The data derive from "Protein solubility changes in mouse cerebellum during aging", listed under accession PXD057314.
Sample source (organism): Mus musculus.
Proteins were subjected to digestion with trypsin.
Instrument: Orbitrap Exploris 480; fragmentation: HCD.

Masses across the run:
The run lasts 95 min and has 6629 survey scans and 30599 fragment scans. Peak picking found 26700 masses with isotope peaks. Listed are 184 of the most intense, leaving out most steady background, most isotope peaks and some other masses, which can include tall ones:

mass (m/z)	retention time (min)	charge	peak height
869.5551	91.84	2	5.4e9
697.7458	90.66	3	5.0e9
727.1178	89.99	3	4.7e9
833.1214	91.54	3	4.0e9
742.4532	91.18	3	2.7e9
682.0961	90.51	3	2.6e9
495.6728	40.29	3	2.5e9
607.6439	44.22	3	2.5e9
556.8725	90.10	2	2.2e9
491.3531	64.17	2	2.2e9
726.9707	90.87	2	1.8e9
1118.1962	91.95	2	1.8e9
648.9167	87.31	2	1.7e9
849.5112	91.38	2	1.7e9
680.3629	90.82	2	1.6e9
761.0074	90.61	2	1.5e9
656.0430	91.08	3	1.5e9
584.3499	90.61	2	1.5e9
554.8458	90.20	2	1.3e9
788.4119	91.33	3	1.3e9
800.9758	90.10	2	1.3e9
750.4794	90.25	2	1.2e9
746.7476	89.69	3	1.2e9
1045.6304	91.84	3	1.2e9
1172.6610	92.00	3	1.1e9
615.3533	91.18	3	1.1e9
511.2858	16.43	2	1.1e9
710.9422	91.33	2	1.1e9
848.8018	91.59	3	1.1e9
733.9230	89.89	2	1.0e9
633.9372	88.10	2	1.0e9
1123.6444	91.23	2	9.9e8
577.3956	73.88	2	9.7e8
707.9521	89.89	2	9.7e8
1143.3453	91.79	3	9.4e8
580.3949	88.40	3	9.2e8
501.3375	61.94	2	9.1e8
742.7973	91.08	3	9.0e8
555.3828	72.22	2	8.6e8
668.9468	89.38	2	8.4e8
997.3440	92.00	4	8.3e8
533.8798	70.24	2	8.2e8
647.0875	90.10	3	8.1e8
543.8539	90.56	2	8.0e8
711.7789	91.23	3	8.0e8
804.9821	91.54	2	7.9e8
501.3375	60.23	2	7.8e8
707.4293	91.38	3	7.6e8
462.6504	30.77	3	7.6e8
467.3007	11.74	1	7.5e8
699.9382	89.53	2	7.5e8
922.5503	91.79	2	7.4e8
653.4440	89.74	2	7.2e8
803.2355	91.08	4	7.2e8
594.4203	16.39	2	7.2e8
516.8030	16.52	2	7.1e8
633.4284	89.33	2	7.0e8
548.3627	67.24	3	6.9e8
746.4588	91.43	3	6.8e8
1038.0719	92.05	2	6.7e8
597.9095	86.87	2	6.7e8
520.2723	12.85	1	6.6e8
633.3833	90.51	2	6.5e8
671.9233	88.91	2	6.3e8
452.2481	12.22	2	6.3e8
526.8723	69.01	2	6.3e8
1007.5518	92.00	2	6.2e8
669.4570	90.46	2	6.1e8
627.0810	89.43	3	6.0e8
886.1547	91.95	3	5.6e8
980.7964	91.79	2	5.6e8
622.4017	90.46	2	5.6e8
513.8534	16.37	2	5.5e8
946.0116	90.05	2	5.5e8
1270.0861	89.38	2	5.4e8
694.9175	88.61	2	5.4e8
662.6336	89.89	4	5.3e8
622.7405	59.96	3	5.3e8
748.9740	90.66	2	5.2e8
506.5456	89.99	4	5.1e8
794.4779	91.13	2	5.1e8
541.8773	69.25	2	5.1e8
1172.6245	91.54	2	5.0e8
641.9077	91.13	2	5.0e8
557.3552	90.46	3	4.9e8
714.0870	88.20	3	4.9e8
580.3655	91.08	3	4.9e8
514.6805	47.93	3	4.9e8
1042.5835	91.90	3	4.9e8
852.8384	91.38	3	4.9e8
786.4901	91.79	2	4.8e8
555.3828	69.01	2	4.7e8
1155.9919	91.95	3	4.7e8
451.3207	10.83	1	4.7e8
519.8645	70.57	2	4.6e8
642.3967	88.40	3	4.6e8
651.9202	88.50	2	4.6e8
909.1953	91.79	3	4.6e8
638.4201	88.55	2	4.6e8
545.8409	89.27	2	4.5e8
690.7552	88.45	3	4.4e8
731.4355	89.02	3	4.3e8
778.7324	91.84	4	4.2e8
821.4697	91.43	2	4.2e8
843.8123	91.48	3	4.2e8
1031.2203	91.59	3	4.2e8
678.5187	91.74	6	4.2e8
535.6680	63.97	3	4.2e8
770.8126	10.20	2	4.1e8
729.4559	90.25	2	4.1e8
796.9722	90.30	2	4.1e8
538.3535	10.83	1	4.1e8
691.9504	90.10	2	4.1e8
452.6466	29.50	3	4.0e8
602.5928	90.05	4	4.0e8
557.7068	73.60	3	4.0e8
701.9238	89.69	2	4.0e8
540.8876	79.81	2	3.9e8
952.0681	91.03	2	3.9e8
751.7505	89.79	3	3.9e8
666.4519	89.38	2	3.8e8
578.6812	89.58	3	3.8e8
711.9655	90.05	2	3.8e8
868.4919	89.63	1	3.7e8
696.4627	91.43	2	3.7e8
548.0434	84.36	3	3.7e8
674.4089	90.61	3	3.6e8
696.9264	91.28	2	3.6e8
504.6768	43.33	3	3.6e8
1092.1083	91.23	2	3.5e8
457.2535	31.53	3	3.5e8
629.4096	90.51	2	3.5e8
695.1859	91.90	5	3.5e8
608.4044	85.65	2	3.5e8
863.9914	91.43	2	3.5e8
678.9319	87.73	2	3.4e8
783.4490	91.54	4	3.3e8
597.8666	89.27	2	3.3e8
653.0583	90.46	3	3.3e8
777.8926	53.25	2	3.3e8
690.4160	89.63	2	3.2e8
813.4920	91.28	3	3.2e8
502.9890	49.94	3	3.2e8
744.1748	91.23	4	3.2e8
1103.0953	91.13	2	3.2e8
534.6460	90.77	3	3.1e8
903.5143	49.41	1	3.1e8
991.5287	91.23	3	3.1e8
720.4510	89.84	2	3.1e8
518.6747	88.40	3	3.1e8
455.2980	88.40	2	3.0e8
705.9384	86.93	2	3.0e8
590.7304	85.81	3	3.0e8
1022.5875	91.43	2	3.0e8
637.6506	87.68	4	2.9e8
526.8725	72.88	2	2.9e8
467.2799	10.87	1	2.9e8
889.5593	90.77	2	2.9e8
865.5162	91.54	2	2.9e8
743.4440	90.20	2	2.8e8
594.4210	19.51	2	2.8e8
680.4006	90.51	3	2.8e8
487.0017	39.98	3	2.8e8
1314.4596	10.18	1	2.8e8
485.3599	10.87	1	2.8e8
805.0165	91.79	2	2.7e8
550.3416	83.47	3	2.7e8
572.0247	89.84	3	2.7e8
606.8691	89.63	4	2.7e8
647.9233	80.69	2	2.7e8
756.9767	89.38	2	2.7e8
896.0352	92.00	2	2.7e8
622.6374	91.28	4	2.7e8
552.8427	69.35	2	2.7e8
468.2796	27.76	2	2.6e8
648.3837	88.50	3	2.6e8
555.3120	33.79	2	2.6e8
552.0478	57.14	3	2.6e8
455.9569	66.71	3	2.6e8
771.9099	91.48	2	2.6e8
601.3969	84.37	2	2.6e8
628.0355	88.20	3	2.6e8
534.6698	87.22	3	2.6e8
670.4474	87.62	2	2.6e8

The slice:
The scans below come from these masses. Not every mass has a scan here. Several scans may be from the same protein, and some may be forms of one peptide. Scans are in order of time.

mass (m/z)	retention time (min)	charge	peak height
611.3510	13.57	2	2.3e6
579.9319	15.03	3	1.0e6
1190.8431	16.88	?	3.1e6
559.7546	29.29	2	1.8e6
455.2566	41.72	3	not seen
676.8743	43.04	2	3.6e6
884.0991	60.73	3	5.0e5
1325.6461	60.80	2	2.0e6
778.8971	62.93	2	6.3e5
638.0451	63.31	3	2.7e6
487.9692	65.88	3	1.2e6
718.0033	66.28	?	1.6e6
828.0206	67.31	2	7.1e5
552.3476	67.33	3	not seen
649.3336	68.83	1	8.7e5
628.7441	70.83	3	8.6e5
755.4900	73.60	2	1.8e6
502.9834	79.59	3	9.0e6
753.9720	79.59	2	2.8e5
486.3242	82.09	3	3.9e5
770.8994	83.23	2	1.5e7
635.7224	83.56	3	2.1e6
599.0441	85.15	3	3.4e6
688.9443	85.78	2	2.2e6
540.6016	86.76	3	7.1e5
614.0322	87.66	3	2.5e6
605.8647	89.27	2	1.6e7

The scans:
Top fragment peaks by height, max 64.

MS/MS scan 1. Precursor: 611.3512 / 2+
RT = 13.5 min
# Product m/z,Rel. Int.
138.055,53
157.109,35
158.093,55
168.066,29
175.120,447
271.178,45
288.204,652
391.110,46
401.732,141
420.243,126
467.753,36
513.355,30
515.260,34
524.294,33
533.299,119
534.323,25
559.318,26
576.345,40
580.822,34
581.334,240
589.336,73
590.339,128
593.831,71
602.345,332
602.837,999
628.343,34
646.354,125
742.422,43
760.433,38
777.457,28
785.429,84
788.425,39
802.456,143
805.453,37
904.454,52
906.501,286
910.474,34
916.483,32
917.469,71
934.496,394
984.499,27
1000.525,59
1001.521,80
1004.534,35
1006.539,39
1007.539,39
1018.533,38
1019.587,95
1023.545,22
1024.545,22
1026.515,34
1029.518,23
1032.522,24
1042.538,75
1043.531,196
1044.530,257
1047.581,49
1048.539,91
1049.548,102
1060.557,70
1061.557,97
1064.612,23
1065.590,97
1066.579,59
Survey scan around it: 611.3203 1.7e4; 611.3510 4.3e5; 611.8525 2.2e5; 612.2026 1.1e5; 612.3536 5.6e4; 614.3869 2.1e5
Ion assignments: {"175.120": "y1 +R", "288.204": "y2 +L", "646.354": "y5 +TQE", "802.456": "y6 +R", "401.732": "y6²⁺", "420.243": "b1 +[+304.2071]-D", "576.345": "b2 +R", "805.453": "b4 +TQ", "934.496": "b5 +E", "467.753": "b5²⁺", "1047.581": "b6 +L", "524.294": "b6²⁺", "157.109": "y1-H2O", "158.093": "y1-NH3", "271.178": "y2-NH3", "628.343": "y5-H2O", "785.429": "y6-NH3", "559.318": "b2-NH3", "788.425": "b4-NH3", "916.483": "b5-H2O", "917.469": "b5-NH3", "777.457": "a4", "906.501": "a5", "1019.587": "a6", "602.345": "parent-H2O²⁺", "602.837": "parent-NH3²⁺", "515.260": "int. RTQE"}
ID: [+304.2071]-DRTQELR
Match probability: 95%
From: Syntaxin-1B (Stx1b, P61264) (or a close relative)

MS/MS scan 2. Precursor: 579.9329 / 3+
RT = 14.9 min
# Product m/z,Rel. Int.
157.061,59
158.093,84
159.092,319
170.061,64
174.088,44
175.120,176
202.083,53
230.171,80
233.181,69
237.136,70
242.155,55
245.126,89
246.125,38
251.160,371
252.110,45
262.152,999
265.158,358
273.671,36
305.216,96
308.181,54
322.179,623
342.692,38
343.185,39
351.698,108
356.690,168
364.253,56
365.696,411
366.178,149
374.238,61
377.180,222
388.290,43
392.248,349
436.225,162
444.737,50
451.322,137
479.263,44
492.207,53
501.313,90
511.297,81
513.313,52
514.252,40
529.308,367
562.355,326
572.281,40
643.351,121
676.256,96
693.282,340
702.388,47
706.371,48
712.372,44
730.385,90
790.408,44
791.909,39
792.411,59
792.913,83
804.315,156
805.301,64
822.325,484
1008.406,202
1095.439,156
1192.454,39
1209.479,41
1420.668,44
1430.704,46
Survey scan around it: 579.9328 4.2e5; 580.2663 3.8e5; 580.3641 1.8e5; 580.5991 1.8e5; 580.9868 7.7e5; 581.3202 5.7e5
Ion assignments: {"175.120": "y1 +R", "262.152": "y2 +S", "377.180": "y3 +D", "492.207": "y4 +D", "693.282": "y6 +NS", "822.325": "y7 +E", "1008.406": "y8 +W", "1095.439": "y9 +S", "1209.479": "y10 +N", "392.248": "b1 +[+304.2071]-S", "529.308": "b2 +H", "265.158": "b2²⁺", "643.351": "b3 +N", "322.179": "b3²⁺", "730.385": "b4 +S", "365.696": "b4²⁺", "158.093": "y1-NH3", "245.126": "y2-NH3", "676.256": "y6-NH3", "804.315": "y7-H2O", "805.301": "y7-NH3", "1192.454": "y10-NH3", "511.297": "b2-H2O", "712.372": "b4-H2O", "356.690": "b4-H2O²⁺", "514.252": "b6-H2O²⁺", "364.253": "a1", "501.313": "a2", "702.388": "a4", "174.088": "int. NS-CO", "202.083": "int. NS", "252.110": "int. HN", "159.092": "immonium W", "305.216": "intact tag"}
ID: [+304.2071]-SHNSWENSDDSR
Match probability: 99%
From: Echinoderm microtubule-associated protein-like 4 (Eml4, Q3UMY5)

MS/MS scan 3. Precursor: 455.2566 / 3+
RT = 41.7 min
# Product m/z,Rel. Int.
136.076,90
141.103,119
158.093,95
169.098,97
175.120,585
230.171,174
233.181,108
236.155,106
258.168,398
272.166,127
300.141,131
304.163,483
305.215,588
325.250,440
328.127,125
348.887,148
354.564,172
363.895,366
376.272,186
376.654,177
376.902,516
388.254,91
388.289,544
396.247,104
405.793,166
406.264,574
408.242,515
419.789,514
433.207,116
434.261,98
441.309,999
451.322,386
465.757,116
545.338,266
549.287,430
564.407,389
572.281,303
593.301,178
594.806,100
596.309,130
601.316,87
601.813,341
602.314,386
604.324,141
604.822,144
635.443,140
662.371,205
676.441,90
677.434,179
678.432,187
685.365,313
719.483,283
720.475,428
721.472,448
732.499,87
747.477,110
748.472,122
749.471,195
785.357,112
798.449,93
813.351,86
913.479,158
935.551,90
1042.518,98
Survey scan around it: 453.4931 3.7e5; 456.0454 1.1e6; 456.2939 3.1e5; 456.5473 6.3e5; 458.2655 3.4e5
Ion assignments: {"175.120": "y1 +R", "304.163": "y2 +E", "433.207": "y3 +E", "408.242": "y6²⁺ +LIR", "465.757": "y7²⁺ +D", "434.261": "b1 +[+304.2071]-E", "549.287": "b2 +D", "662.371": "b3 +L", "158.093": "y1-NH3", "572.281": "y4-NH3", "685.365": "y5-NH3", "798.449": "y6-NH3", "913.479": "y7-NH3", "406.264": "a1", "305.215": "intact tag"}
ID: [+304.2071]-EDLIREER
Match probability: 99%
From: U5 small nuclear ribonucleoprotein 200 kDa helicase (Snrnp200, Q6P4T2)

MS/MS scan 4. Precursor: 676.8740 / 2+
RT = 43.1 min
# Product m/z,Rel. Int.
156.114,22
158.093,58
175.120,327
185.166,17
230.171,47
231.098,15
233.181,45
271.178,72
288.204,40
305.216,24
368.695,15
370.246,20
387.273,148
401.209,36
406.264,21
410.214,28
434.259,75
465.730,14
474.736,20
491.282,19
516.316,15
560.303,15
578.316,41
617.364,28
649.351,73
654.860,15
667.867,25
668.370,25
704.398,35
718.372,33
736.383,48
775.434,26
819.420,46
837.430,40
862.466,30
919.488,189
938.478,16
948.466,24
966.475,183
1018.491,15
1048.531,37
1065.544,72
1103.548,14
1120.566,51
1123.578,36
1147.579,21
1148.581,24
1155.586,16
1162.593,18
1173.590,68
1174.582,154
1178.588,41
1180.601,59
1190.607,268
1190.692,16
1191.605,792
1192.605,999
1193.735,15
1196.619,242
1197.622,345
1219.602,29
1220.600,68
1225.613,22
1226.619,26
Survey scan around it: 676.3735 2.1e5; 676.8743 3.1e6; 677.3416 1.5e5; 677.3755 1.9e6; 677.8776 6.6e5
Ion assignments: {"175.120": "y1 +R", "288.204": "y2 +L", "387.273": "y3 +V", "516.316": "y4 +E", "617.364": "y5 +T", "704.398": "y6 +S", "775.434": "y7 +A", "862.466": "y8 +S", "919.488": "y9 +G", "434.259": "b1 +[+304.2071]-E", "491.282": "b2 +G", "578.316": "b3 +S", "649.351": "b4 +A", "736.383": "b5 +S", "837.430": "b6 +T", "966.475": "b7 +E", "1065.544": "b8 +V", "158.093": "y1-NH3", "271.178": "y2-NH3", "370.246": "y3-NH3", "560.303": "b3-H2O", "718.372": "b5-H2O", "819.420": "b6-H2O", "948.466": "b7-H2O", "406.264": "a1", "938.478": "a7", "667.867": "parent-H2O²⁺", "305.216": "intact tag", "668.370": "parent-H2O²⁺ isotope"}
ID: [+304.2071]-EGSASTEVLR
Match probability: 99%
From: U5 small nuclear ribonucleoprotein 200 kDa helicase (Snrnp200, Q6P4T2)

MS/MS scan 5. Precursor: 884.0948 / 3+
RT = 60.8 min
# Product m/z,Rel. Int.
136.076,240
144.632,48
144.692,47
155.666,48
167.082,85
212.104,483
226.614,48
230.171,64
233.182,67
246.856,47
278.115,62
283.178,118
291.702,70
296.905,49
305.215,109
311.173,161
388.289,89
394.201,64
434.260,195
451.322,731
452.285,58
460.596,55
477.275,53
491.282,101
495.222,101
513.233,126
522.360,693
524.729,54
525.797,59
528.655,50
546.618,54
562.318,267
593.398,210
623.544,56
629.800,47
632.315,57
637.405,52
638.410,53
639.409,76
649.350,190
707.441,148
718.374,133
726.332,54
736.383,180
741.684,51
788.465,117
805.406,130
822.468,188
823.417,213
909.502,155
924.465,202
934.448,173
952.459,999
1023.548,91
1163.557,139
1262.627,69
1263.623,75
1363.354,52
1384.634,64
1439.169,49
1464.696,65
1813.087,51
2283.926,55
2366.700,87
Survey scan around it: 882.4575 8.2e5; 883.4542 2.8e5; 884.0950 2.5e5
Ion assignments: {"451.322": "y1 +K[+304.2071]", "522.360": "y2 +A", "593.398": "y3 +A", "707.441": "y4 +N", "822.468": "y5 +D", "909.502": "y6 +S", "1023.548": "y7 +N", "434.260": "b1 +[+304.2071]-E", "491.282": "b2 +G", "562.318": "b3 +A", "649.350": "b4 +S", "736.383": "b5 +S", "823.417": "b6 +S", "952.459": "b7 +E", "1163.557": "b9 +PN", "1262.627": "b10 +V", "1464.696": "b12 +SD", "718.374": "b5-H2O", "805.406": "b6-H2O", "934.448": "b7-H2O", "924.465": "a7", "212.104": "int. PN", "278.115": "int. YN", "311.173": "int. PNV", "513.233": "int. PNVSD", "136.076": "immonium Y", "305.215": "intact tag", "1263.623": "b10 isotope"}
ID: [+304.2071]-EGASSSEPNVSDYNSDNAAK[+304.2071]
Match probability: 90%
From: Diacylglycerol kinase gamma (Dgkg, Q91WG7)

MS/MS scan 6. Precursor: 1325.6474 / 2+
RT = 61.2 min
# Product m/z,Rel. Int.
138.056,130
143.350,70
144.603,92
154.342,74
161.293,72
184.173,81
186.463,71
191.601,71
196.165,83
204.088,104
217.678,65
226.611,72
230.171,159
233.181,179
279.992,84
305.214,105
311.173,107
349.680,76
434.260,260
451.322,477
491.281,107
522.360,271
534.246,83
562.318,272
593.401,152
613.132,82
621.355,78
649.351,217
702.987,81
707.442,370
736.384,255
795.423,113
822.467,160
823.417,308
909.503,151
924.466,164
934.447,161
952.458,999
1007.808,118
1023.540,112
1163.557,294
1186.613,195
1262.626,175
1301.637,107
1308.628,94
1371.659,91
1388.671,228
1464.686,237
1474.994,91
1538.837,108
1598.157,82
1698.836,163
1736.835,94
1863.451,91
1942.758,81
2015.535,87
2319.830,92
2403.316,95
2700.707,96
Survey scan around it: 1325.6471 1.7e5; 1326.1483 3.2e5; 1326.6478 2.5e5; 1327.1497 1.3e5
Same neutral mass as scan 5, at another charge and at about the same time. Recurring here: that scan's b12, y1, y2, y3, y4, y5, y6 and y7.
Ion assignments: {"451.322": "y1 +K[+304.2071]", "522.360": "y2 +A", "593.401": "y3 +A", "707.442": "y4 +N", "822.467": "y5 +D", "909.503": "y6 +S", "1023.540": "y7 +N", "1186.613": "y8 +Y", "1301.637": "y9 +D", "1388.671": "y10 +S", "1698.836": "y13 +PNV", "434.260": "b1 +[+304.2071]-E", "491.281": "b2 +G", "562.318": "b3 +A", "649.351": "b4 +S", "736.384": "b5 +S", "823.417": "b6 +S", "952.458": "b7 +E", "1163.557": "b9 +PN", "1262.626": "b10 +V", "1464.686": "b12 +SD", "934.447": "b7-H2O", "621.355": "a4", "795.423": "a6", "924.466": "a7", "311.173": "int. PNV", "305.214": "intact tag"}
ID: [+304.2071]-EGASSSEPNVSDYNSDNAAK[+304.2071]
Match probability: 99%
From: Diacylglycerol kinase gamma (Dgkg, Q91WG7)

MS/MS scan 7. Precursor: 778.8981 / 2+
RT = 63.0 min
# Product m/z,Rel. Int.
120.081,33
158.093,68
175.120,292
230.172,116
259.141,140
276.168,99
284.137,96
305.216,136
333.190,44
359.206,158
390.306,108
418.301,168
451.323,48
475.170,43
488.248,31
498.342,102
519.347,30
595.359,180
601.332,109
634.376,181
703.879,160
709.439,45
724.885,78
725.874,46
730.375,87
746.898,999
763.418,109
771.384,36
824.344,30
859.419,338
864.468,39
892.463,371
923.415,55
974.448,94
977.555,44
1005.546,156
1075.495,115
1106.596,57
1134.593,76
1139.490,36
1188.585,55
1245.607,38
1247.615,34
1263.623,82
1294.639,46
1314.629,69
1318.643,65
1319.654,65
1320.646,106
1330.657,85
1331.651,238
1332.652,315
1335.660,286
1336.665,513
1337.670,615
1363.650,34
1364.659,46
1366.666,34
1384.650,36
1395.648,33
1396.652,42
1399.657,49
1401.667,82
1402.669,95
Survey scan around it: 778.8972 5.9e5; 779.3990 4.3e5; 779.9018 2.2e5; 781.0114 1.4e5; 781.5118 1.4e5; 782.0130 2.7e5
Ion assignments: {"175.120": "y1 +R", "276.168": "y2 +T", "923.415": "y7", "1139.490": "y9 +TD", "418.301": "b1 +[+304.2071]-L", "519.347": "b2 +T", "634.376": "b3 +D", "763.418": "b4 +E", "892.463": "b5 +E", "1005.546": "b6 +I", "1134.593": "b7 +E", "158.093": "y1-NH3", "259.141": "y2-NH3", "359.206": "y3-CH4SO", "488.248": "y4-CH4SO", "601.332": "y5-CH4SO", "730.375": "y6-CH4SO", "859.419": "y7-CH4SO", "974.448": "y8-CH4SO", "1075.495": "y9-CH4SO", "1263.623": "b8-H2O", "1364.659": "b9-H2O", "390.306": "a1", "864.468": "a5", "977.555": "a6", "1106.596": "a7", "746.898": "parent-CH4SO²⁺", "475.170": "int. TDEE", "305.216": "intact tag"}
ID: [+304.2071]-LTDEEIEM[+15.9949]TR
Match probability: 99%
From: Mitochondrial-processing peptidase subunit alpha (Pmpca, Q9DC61)

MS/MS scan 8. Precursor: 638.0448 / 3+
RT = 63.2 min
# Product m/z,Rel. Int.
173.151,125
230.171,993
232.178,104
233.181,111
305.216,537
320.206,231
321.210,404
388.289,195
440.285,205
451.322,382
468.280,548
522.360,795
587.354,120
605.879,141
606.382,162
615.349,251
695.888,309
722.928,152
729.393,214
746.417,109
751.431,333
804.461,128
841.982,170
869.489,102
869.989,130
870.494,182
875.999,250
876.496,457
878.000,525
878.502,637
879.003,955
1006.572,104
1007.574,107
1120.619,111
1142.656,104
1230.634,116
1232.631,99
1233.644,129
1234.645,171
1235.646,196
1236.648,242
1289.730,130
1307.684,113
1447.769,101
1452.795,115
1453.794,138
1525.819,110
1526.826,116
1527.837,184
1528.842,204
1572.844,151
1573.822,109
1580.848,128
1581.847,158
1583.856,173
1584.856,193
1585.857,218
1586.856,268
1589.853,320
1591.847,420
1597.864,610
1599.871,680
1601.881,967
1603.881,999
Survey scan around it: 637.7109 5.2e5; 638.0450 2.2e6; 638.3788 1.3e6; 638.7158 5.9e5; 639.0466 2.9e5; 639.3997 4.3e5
Ion assignments: {"451.322": "y1 +K[+304.2071]", "522.360": "y2 +A", "751.431": "y4 +ND", "722.928": "y7²⁺ +FNK[+304.2071]", "468.280": "b1 +[+304.2071]-Y", "615.349": "b2 +F", "729.393": "b3 +N", "695.888": "b6²⁺ +K[+304.2071]ND", "440.285": "a1", "587.354": "a2", "305.216": "intact tag"}
ID: [+304.2071]-YFNK[+304.2071]NDAK[+304.2071]
Match probability: 99%
From: Adap1 protein (Adap1, B7ZMY4)

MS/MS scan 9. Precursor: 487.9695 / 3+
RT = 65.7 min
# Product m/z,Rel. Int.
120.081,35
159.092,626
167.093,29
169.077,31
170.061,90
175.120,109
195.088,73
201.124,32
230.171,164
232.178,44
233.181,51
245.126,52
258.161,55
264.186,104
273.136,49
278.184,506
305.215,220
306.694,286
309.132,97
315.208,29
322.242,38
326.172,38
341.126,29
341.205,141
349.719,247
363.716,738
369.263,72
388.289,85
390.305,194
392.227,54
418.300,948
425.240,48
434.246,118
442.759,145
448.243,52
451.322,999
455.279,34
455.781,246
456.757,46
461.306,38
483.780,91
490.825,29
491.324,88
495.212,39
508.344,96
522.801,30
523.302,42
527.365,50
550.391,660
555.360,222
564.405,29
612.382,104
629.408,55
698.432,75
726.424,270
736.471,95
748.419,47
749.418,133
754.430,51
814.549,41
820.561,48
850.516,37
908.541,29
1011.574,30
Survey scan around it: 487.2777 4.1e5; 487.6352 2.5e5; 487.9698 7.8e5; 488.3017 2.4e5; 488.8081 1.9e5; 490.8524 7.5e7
Ion assignments: {"451.322": "y1 +K[+304.2071]", "550.391": "y2 +V", "736.471": "y3 +W", "850.516": "y4 +N", "522.801": "y6²⁺ +HG", "418.300": "b1 +[+304.2071]-L", "555.360": "b2 +H", "278.184": "b2²⁺", "612.382": "b3 +G", "306.694": "b3²⁺", "726.424": "b4 +N", "363.716": "b4²⁺", "456.757": "b5²⁺ +W", "1011.574": "b6 +V", "448.243": "b5-NH3²⁺", "390.305": "a1", "527.365": "a2", "698.432": "a4", "167.093": "int. HG-CO", "195.088": "int. HG", "309.132": "int. HGN", "495.212": "int. HGNW", "159.092": "immonium W", "305.215": "intact tag"}
ID: [+304.2071]-LHGNWVK[+304.2071]
Match probability: 99%
From: Phosphatidylinositol glycan anchor biosynthesis, class G (Pigg, D3Z3Y1)

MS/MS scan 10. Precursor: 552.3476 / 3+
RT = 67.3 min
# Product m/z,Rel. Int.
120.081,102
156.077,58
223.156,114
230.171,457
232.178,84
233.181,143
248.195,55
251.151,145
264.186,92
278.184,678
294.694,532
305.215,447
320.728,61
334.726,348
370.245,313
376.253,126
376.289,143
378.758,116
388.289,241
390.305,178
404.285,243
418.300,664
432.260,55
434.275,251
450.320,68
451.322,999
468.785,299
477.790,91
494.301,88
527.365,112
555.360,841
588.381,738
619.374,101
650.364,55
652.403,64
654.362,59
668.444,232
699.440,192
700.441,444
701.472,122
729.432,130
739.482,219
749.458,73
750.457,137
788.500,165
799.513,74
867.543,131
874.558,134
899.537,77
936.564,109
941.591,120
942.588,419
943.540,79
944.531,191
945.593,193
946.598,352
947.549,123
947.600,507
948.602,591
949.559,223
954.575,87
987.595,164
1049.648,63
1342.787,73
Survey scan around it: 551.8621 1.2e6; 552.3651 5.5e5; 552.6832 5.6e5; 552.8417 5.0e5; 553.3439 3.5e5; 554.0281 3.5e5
Ion assignments: {"451.322": "y1 +K[+304.2071]", "588.381": "y2 +H", "294.694": "y2²⁺", "701.472": "y3 +L", "788.500": "y4 +S", "987.595": "y6 +AQ", "494.301": "y6²⁺", "619.374": "y8²⁺ +HL", "418.300": "b1 +[+304.2071]-I", "555.360": "b2 +H", "278.184": "b2²⁺", "668.444": "b3 +L", "334.726": "b3²⁺", "739.482": "b4 +A", "370.245": "b4²⁺", "867.543": "b5 +Q", "434.275": "b5²⁺", "954.575": "b6 +S", "477.790": "b6²⁺", "899.537": "y5-NH3", "936.564": "b6-H2O", "468.785": "b6-H2O²⁺", "1049.648": "b7-H2O", "390.305": "a1", "527.365": "a2", "223.156": "int. HL-CO", "251.151": "int. HL", "305.215": "intact tag"}
ID: [+304.2071]-IHLAQSLHK[+304.2071]
Match probability: 99%
From: Exportin-2 (Cse1l, Q9ERK4)

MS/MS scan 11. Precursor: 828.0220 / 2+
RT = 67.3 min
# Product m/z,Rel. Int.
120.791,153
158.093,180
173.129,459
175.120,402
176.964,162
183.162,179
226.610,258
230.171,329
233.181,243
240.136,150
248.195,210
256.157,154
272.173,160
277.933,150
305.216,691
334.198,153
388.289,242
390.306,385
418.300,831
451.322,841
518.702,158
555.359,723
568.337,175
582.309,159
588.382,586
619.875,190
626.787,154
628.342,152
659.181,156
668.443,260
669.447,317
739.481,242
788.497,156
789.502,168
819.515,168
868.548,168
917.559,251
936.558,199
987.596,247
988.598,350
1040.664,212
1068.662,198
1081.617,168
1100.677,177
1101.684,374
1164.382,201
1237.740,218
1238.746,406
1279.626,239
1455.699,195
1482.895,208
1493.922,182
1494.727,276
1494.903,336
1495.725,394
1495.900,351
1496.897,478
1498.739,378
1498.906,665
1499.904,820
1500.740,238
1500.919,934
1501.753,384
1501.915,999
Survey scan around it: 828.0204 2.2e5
Same neutral mass as scan 10, in a different charge state and at about the same time. Recurring here: scan 10's b1, b2, b3, b4, y1, y2, y4 and y6.
Ion assignments: {"451.322": "y1 +K[+304.2071]", "588.382": "y2 +H", "788.497": "y4 +SL", "987.596": "y6 +AQ", "1100.677": "y7 +L", "1237.740": "y8 +H", "418.300": "b1 +[+304.2071]-I", "555.359": "b2 +H", "668.443": "b3 +L", "739.481": "b4 +A", "936.558": "b6-H2O", "390.306": "a1", "305.216": "intact tag"}
ID: [+304.2071]-IHLAQSLHK[+304.2071]
Match probability: 99%
From: Exportin-2 (Cse1l, Q9ERK4)

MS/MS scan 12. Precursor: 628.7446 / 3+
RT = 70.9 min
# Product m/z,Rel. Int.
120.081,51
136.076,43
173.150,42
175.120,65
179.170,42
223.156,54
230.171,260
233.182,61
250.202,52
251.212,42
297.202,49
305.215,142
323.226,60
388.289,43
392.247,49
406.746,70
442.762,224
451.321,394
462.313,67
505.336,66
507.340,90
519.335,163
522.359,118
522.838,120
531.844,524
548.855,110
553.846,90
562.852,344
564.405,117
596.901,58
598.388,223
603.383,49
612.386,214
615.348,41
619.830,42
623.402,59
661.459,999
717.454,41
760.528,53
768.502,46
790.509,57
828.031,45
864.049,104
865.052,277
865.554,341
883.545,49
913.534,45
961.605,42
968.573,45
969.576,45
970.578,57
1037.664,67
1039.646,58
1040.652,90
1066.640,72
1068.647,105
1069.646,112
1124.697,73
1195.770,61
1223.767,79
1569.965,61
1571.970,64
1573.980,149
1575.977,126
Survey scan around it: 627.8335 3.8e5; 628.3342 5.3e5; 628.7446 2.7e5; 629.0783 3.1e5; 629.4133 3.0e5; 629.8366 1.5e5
Ion assignments: {"451.321": "y1 +K[+304.2071]", "564.405": "y2 +L", "661.459": "y3 +P", "760.528": "y4 +V", "961.605": "y6 +NS", "392.247": "b1 +[+304.2071]-S", "462.313": "b3²⁺ +K[+304.2071]V", "1037.664": "b4 +N", "519.335": "b4²⁺", "1124.697": "b5 +S", "562.852": "b5²⁺", "1223.767": "b6 +V", "612.386": "b6²⁺", "717.454": "b8²⁺ +PL", "553.846": "b5-H2O²⁺", "603.383": "b6-H2O²⁺", "1195.770": "a6", "305.215": "intact tag"}
ID: [+304.2071]-SK[+304.2071]VNSVPLK[+304.2071]
Match probability: 99%
From: TBC1 domain family, member 22B (Tbc1d22b, Q80VE5)

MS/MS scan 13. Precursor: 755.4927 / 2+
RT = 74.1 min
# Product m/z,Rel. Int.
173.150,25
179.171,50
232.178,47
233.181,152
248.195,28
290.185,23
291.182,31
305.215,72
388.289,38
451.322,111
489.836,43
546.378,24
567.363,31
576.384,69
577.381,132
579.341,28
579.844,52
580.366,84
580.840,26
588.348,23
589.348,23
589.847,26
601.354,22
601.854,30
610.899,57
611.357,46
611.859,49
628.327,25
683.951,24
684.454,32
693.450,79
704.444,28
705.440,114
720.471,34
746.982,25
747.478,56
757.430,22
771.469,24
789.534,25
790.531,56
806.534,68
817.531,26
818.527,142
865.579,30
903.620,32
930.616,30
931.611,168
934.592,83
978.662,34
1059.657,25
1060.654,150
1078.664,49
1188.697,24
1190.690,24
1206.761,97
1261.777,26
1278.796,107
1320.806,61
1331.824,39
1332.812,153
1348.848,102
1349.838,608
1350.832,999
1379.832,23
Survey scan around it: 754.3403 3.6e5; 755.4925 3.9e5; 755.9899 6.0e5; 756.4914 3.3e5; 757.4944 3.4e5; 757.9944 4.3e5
Ion assignments: {"451.322": "y1 +K[+304.2071]", "580.366": "y2 +E", "693.450": "y3 +L", "806.534": "y4 +I", "704.444": "b3 +[+304.2071]-RRS", "817.531": "b4 +I", "930.616": "b5 +L", "1059.657": "b6 +E", "789.534": "a4", "746.982": "parent-NH3²⁺", "305.215": "intact tag"}
ID: [+304.2071]-RRSILEK[+304.2071]
Match probability: 25%
Lower-ranked matches: [+304.2071]-RRSLLEK[+304.2071] - 25%
Leucine and isoleucine cannot be told apart here.
From: FYVE, RhoGEF and PH domain-containing protein 1 (Fgd1, P52734) (or a close relative), if the peptide is right

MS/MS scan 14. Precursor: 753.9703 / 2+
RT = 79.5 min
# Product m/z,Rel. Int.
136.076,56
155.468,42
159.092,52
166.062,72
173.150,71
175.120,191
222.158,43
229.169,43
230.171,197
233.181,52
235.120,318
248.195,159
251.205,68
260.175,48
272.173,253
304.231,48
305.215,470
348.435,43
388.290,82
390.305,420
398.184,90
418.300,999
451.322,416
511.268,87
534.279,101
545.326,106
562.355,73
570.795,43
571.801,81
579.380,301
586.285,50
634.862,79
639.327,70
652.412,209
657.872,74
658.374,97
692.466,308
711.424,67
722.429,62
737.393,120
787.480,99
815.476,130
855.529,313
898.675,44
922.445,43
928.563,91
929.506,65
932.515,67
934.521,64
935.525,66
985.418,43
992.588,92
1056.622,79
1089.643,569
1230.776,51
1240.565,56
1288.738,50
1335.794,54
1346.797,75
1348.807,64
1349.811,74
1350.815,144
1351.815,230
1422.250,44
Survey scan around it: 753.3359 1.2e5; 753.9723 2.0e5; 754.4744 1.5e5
Ion assignments: {"451.322": "y1 +K[+304.2071]", "579.380": "y2 +Q", "692.466": "y3 +L", "855.529": "y4 +Y", "992.588": "y5 +H", "1089.643": "y6 +P", "545.326": "y6²⁺", "418.300": "b1 +[+304.2071]-L", "652.412": "b3 +PH", "815.476": "b4 +Y", "928.563": "b5 +L", "1056.622": "b6 +Q", "562.355": "y2-NH3", "390.305": "a1", "787.480": "a4", "235.120": "int. PH", "398.184": "int. PHY", "511.268": "int. PHYL", "639.327": "int. PHYLQ", "136.076": "immonium Y", "305.215": "intact tag"}
ID: [+304.2071]-LPHYLQK[+304.2071]
Match probability: 99%
From: CTP synthase 1 (Ctps1, P70698)

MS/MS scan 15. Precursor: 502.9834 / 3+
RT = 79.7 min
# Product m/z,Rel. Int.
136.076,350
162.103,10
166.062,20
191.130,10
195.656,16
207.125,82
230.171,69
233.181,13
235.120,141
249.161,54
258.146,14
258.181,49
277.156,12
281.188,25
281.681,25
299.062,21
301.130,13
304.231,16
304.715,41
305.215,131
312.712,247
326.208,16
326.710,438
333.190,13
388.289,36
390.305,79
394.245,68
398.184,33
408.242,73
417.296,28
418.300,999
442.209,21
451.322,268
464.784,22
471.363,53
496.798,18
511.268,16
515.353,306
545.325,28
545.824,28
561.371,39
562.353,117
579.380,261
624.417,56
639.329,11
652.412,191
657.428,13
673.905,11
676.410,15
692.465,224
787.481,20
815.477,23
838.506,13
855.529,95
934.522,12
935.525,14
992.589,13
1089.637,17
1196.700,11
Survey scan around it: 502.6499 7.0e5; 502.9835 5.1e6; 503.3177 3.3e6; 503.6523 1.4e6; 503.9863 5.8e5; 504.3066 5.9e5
The same neutral mass as scan 14, at another charge and at about the same time. Shared peaks include scan 14's b4, y1, y2, y3, y4, y5, y6 and y6²⁺.
Ion assignments: {"451.322": "y1 +K[+304.2071]", "579.380": "y2 +Q", "692.465": "y3 +L", "855.529": "y4 +Y", "992.589": "y5 +H", "496.798": "y5²⁺", "1089.637": "y6 +P", "545.325": "y6²⁺", "418.300": "b1 +[+304.2071]-L", "515.353": "b2 +P", "652.412": "b3 +H", "326.710": "b3²⁺", "815.477": "b4 +Y", "408.242": "b4²⁺", "464.784": "b5²⁺ +L", "561.371": "y2-H2O", "562.353": "y2-NH3", "281.681": "y2-NH3²⁺", "838.506": "y4-NH3", "390.305": "a1", "624.417": "a3", "787.481": "a4", "207.125": "int. PH-CO", "235.120": "int. PH", "249.161": "int. YL-CO", "277.156": "int. YL", "301.130": "int. HY", "398.184": "int. PHY", "511.268": "int. PHYL", "639.329": "int. PHYLQ", "136.076": "immonium Y", "305.215": "intact tag", "545.824": "y6²⁺ isotope"}
ID: [+304.2071]-LPHYLQK[+304.2071]
Match probability: 99%
From: CTP synthase 1 (Ctps1, P70698)

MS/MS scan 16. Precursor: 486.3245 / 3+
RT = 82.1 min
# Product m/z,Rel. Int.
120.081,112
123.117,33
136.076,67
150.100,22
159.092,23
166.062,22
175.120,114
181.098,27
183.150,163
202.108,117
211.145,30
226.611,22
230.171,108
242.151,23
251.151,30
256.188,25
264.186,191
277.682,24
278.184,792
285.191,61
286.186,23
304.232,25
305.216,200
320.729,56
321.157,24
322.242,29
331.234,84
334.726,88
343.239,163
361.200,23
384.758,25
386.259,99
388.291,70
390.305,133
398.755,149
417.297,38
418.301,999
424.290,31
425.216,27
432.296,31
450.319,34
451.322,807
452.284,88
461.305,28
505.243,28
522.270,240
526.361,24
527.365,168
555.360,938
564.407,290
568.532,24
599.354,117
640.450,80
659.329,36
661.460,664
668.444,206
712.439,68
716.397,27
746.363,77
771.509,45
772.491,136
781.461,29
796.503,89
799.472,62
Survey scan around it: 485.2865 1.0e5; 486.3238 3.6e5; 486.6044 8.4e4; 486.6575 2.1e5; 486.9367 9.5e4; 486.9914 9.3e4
Ion assignments: {"451.322": "y1 +K[+304.2071]", "564.407": "y2 +L", "661.460": "y3 +P", "331.234": "y3²⁺", "418.301": "b1 +[+304.2071]-L", "555.360": "b2 +H", "278.184": "b2²⁺", "668.444": "b3 +L", "334.726": "b3²⁺", "796.503": "b4 +Q", "398.755": "b4²⁺", "771.509": "y4-H2O", "772.491": "y4-NH3", "390.305": "a1", "527.365": "a2", "640.450": "a3", "183.150": "int. PL-CO", "211.145": "int. PL", "242.151": "int. LQ", "251.151": "int. HL", "305.216": "intact tag"}
ID: [+304.2071]-LHLQPLK[+304.2071]
Match probability: 70%
Lower-ranked matches: [+304.2071]-LHLQPIK[+304.2071] - 25%
Leucine and isoleucine cannot be told apart here.
From: Adap1 protein (Adap1, B7ZMY4)

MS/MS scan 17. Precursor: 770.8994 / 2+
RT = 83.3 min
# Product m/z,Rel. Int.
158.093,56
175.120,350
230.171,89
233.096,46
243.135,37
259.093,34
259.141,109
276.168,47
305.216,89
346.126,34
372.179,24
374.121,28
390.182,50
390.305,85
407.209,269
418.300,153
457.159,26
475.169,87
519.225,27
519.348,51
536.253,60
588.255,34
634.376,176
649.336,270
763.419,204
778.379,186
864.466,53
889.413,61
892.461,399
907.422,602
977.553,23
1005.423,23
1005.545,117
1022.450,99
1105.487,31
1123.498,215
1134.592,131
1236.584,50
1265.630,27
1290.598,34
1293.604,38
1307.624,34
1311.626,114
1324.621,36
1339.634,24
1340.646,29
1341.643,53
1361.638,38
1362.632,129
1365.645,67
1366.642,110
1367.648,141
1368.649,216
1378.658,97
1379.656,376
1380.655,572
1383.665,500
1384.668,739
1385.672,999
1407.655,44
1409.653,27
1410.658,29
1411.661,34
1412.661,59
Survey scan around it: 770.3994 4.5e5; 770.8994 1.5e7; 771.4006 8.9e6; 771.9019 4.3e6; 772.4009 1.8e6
Against scan 7, the neutral mass is about 16.00 Da lighter. The peaks in common include that scan's b2, b3, b4, b5, b6, b7, y1 and y2. Shifted by that mass: that scan's y7 to 907.422, y9 to 1123.498.
Ion assignments: {"175.120": "y1 +R", "276.168": "y2 +T", "407.209": "y3 +M", "536.253": "y4 +E", "649.336": "y5 +I", "778.379": "y6 +E", "907.422": "y7 +E", "1022.450": "y8 +D", "1123.498": "y9 +T", "418.300": "b1 +[+304.2071]-L", "519.348": "b2 +T", "634.376": "b3 +D", "763.419": "b4 +E", "892.461": "b5 +E", "1005.545": "b6 +I", "1134.592": "b7 +E", "1265.630": "b8 +M", "158.093": "y1-NH3", "259.141": "y2-NH3", "390.182": "y3-NH3", "519.225": "y4-NH3", "889.413": "y7-H2O", "1005.423": "y8-NH3", "1105.487": "y9-H2O", "390.305": "a1", "864.466": "a5", "977.553": "a6", "233.096": "int. MT", "243.135": "int. EI", "259.093": "int. EE", "346.126": "int. TDE", "372.179": "int. EEI", "374.121": "int. DEE", "475.169": "int. TDEE", "305.216": "intact tag"}
ID: [+304.2071]-LTDEEIEMTR
Match probability: 99%
From: Mitochondrial-processing peptidase subunit alpha (Pmpca, Q9DC61)

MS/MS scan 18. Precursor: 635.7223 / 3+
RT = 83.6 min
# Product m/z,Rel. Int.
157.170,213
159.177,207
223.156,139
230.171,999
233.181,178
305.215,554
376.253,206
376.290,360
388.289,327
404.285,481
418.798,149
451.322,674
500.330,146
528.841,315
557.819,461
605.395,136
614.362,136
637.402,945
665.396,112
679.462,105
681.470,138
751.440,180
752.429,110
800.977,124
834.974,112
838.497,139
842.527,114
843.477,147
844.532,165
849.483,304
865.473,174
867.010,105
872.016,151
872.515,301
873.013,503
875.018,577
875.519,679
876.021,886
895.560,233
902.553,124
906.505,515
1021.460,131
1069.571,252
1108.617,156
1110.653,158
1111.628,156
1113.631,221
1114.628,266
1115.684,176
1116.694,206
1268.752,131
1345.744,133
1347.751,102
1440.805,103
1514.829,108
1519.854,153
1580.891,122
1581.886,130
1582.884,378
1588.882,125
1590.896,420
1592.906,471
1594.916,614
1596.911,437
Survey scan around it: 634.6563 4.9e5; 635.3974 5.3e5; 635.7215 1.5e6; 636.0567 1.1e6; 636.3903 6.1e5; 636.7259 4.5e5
Ion assignments: {"451.322": "y1 +K[+304.2071]", "637.402": "y2 +W", "752.429": "y3 +D", "849.483": "y4 +P", "906.505": "y5 +G", "1069.571": "y6 +Y", "751.440": "y7²⁺ +K[+304.2071]", "404.285": "b1 +[+304.2071]-V", "418.798": "b2²⁺ +K[+304.2071]", "500.330": "b3²⁺ +Y", "528.841": "b4²⁺ +G", "1268.752": "b6 +PD", "376.290": "a1", "305.215": "intact tag"}
ID: [+304.2071]-VK[+304.2071]YGPDWK[+304.2071]
Match probability: 99%
From: Beta-hexosaminidase subunit alpha (Hexa, P29416)

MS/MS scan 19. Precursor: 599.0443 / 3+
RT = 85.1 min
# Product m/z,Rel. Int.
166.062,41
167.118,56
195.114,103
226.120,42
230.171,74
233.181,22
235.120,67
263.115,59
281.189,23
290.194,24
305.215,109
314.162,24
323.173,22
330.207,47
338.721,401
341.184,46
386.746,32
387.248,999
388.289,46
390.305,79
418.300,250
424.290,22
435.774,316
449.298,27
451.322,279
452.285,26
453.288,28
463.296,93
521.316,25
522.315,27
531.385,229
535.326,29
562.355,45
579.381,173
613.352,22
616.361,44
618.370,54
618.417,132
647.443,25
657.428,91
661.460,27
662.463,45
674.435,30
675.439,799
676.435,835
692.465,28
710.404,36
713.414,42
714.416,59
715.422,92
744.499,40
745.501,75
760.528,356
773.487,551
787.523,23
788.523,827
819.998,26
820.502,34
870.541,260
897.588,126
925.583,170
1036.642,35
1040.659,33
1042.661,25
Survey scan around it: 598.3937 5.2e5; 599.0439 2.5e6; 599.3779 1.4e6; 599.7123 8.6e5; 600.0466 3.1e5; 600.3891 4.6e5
Ion assignments: {"451.322": "y1 +K[+304.2071]", "579.381": "y2 +Q", "290.194": "y2²⁺", "676.435": "y3 +P", "338.721": "y3²⁺", "773.487": "y4 +P", "387.248": "y4²⁺", "870.541": "y5 +P", "435.774": "y5²⁺", "418.300": "b1 +[+304.2071]-L", "531.385": "b2 +I", "618.417": "b3 +S", "675.439": "b4 +G", "788.523": "b5 +I", "925.583": "b6 +H", "463.296": "b6²⁺", "562.355": "y2-NH3", "330.207": "y3-NH3²⁺", "657.428": "b4-H2O", "390.305": "a1", "647.443": "a4", "760.528": "a5", "897.588": "a6", "167.118": "int. PP-CO", "195.114": "int. PP", "226.120": "int. PQ", "235.120": "int. HP", "323.173": "int. PPQ", "305.215": "intact tag"}
ID: [+304.2071]-LISGIHPPPQK[+304.2071]
Match probability: 99%
From: PDZ domain-containing protein 8 (Pdzd8, B9EJ80)

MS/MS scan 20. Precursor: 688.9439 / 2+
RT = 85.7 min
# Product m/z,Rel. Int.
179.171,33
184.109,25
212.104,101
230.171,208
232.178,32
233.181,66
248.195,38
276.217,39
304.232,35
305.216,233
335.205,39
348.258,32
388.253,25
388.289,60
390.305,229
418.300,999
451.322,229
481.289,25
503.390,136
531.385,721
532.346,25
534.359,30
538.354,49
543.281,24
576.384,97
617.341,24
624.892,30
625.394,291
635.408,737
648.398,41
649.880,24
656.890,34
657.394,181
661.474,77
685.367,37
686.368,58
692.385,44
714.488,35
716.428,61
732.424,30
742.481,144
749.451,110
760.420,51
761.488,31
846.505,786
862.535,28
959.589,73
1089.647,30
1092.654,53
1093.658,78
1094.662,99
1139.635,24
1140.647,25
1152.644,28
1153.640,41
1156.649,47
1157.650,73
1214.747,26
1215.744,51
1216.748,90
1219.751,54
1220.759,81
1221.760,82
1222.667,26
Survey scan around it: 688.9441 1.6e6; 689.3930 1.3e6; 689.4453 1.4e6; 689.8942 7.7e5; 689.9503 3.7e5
Ion assignments: {"451.322": "y1 +K[+304.2071]", "538.354": "y2 +S", "635.408": "y3 +P", "749.451": "y4 +N", "846.505": "y5 +P", "959.589": "y6 +I", "418.300": "b1 +[+304.2071]-L", "531.385": "b2 +I", "742.481": "b4 +PN", "732.424": "y4-NH3", "390.305": "a1", "503.390": "a2", "714.488": "a4", "184.109": "int. PN-CO", "212.104": "int. PN", "305.216": "intact tag"}
ID: [+304.2071]-LIPNPSK[+304.2071]
Match probability: 99%
From: Ribonuclease P protein subunit p38 (Rpp38, Q80UU2)

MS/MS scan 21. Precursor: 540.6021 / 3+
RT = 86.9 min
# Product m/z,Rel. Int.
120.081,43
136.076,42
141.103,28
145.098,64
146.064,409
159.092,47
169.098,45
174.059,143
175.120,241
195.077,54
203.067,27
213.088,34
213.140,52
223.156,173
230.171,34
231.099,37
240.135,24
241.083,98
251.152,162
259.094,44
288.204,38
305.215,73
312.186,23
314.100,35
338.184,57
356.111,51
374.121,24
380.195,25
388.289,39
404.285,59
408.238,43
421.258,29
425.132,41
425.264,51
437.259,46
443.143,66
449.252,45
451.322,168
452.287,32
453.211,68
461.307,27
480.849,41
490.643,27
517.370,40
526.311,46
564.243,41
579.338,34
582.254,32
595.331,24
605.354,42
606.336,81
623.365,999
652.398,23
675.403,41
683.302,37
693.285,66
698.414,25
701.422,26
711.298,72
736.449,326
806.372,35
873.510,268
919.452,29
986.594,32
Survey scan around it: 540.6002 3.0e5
Ion assignments: {"175.120": "y1 +R", "288.204": "y2 +L", "425.264": "y3 +H", "526.311": "y4 +T", "623.365": "y5 +P", "312.186": "y5²⁺", "736.449": "y6 +L", "873.510": "y7 +H", "437.259": "y7²⁺", "986.594": "y8 +I", "174.059": "b1 +[+42.0106]-M", "408.238": "y3-NH3", "605.354": "y5-H2O", "606.336": "y5-NH3", "146.064": "a1", "203.067": "int. DS", "223.156": "int. IH-CO", "231.099": "int. EE-CO", "241.083": "int. EE-H2O", "251.152": "int. IH", "259.094": "int. EE", "338.184": "int. SIH", "356.111": "int. EED-H2O", "374.121": "int. EED", "449.252": "int. HLPT", "453.211": "int. DSIH"}
ID: [+42.0106]-MEEDSIHLPTHLR
Match probability: 99%
From: Transcription factor ETV6 (Etv6, P97360)

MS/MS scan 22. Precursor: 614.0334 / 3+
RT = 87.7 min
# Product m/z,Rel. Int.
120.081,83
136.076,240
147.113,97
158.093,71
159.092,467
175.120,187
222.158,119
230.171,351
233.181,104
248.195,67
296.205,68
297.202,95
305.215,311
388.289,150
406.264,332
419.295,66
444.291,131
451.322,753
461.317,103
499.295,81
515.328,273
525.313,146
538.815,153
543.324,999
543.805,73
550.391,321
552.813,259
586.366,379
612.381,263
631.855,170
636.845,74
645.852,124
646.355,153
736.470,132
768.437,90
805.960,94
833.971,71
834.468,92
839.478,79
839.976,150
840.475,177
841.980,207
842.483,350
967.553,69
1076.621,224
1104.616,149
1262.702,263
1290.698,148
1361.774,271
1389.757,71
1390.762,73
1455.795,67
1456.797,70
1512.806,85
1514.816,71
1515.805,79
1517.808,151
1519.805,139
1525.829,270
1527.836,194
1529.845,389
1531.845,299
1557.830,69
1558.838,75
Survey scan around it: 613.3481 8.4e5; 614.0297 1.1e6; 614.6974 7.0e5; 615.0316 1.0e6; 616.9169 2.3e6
Ion assignments: {"451.322": "y1 +K[+304.2071]", "550.391": "y2 +V", "736.470": "y3 +W", "967.553": "y6 +GSS", "461.317": "b1 +[+304.2071]-R", "1104.616": "b8", "552.813": "b8²⁺", "1290.698": "b9 +W", "645.852": "b9²⁺", "1389.757": "b10 +V", "612.381": "b3-NH3", "543.805": "b8-H2O²⁺", "636.845": "b9-H2O²⁺", "1076.621": "a8", "1262.702": "a9", "1361.774": "a10", "120.081": "immonium F", "159.092": "immonium W", "305.215": "intact tag", "646.355": "b9²⁺ isotope", "1390.762": "b10 isotope"}
ID: [+304.2071]-RPAPFGSSWVK[+304.2071]
Match probability: 99%
From: Rho GTPase-activating protein 10 (Arhgap10, Q6Y5D8)

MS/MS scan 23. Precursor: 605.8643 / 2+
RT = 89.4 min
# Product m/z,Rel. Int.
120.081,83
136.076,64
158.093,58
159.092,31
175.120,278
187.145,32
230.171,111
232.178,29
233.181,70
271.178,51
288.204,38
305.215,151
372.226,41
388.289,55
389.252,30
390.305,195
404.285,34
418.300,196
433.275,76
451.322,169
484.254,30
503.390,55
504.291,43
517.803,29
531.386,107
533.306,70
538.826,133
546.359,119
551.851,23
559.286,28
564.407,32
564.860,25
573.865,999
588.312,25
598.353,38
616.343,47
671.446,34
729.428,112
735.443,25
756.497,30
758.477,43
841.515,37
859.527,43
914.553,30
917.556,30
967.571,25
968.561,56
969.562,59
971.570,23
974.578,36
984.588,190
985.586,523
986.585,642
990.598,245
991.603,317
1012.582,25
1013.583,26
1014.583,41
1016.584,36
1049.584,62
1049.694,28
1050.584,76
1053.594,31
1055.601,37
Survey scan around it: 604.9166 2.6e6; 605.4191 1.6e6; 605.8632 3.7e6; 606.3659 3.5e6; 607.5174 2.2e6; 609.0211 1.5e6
Ion assignments: {"175.120": "y1 +R", "288.204": "y2 +L", "389.252": "y3 +T", "533.306": "y5 +GS", "418.300": "b1 +[+304.2071]-I", "531.386": "b2 +L", "735.443": "b4 +M[+15.9949]G", "158.093": "y1-NH3", "271.178": "y2-NH3", "372.226": "y3-NH3", "616.343": "y6-CH4SO", "729.428": "y7-CH4SO", "671.446": "b4-CH4SO", "758.477": "b5-CH4SO", "859.527": "b6-CH4SO", "390.305": "a1", "503.390": "a2", "573.865": "parent-CH4SO²⁺", "305.215": "intact tag"}
ID: [+304.2071]-ILM[+15.9949]GSTLR
Match probability: 99%
From: cAMP-dependent protein kinase type I-alpha regulatory subunit (Prkar1a, Q9DBC7) (or a close relative)

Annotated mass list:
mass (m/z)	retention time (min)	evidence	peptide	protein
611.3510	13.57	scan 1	[+304.2071]-DRTQELR	Stx1b (or a close relative)
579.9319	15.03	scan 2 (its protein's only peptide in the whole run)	[+304.2071]-SHNSWENSDDSR	Eml4 (rests on one peptide)
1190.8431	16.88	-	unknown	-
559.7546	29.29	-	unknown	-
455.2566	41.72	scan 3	[+304.2071]-EDLIREER	Snrnp200
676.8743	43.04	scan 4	[+304.2071]-EGSASTEVLR	Snrnp200
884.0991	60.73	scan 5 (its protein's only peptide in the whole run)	[+304.2071]-EGASSSEPNVSDYNSDNAAK[+304.2071]	Dgkg (rests on one peptide)
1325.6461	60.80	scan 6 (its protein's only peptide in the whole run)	[+304.2071]-EGASSSEPNVSDYNSDNAAK[+304.2071]	Dgkg (rests on one peptide)
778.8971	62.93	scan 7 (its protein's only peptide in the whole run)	[+304.2071]-LTDEEIEM[+15.9949]TR	Pmpca (rests on one peptide)
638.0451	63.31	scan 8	[+304.2071]-YFNK[+304.2071]NDAK[+304.2071]	Adap1
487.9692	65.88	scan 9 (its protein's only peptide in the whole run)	[+304.2071]-LHGNWVK[+304.2071]	Pigg (rests on one peptide)
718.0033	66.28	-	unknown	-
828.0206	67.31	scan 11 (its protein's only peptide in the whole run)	[+304.2071]-IHLAQSLHK[+304.2071]	Cse1l (rests on one peptide)
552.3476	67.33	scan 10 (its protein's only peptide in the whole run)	[+304.2071]-IHLAQSLHK[+304.2071]	Cse1l (rests on one peptide)
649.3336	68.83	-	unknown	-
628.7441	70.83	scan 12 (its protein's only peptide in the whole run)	[+304.2071]-SK[+304.2071]VNSVPLK[+304.2071]	Tbc1d22b (rests on one peptide)
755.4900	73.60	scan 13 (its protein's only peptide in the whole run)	[+304.2071]-RRSILEK[+304.2071] (only a guess)	Fgd1 (or a close relative), if the peptide is right (rests on one peptide)
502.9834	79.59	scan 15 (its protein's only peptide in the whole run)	[+304.2071]-LPHYLQK[+304.2071]	Ctps1 (rests on one peptide)
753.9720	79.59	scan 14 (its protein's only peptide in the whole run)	[+304.2071]-LPHYLQK[+304.2071]	Ctps1 (rests on one peptide)
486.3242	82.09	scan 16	[+304.2071]-LHLQPLK[+304.2071] (I or L uncertain)	Adap1
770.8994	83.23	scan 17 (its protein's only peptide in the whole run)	[+304.2071]-LTDEEIEMTR	Pmpca (rests on one peptide)
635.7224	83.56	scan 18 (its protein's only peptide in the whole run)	[+304.2071]-VK[+304.2071]YGPDWK[+304.2071]	Hexa (rests on one peptide)
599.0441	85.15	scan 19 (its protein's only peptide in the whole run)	[+304.2071]-LISGIHPPPQK[+304.2071]	Pdzd8 (rests on one peptide)
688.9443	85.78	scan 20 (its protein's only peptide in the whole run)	[+304.2071]-LIPNPSK[+304.2071]	Rpp38 (rests on one peptide)
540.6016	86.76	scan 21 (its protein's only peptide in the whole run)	[+42.0106]-MEEDSIHLPTHLR	Etv6 (rests on one peptide)
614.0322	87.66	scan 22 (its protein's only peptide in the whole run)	[+304.2071]-RPAPFGSSWVK[+304.2071]	Arhgap10 (rests on one peptide)
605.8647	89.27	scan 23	[+304.2071]-ILM[+15.9949]GSTLR	Prkar1a (or a close relative)

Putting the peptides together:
- Scans 3 and 4: 2 peptides of U5 small nuclear ribonucleoprotein 200 kDa helicase (Snrnp200, Q6P4T2). These scans cover residues 369-376 and 754-763 of its 2136 residues.
- Scans 8 and 16: 2 peptides of Adap1 protein (Adap1, B7ZMY4). These scans cover residues 14-20 and 111-118 of its 322 residues.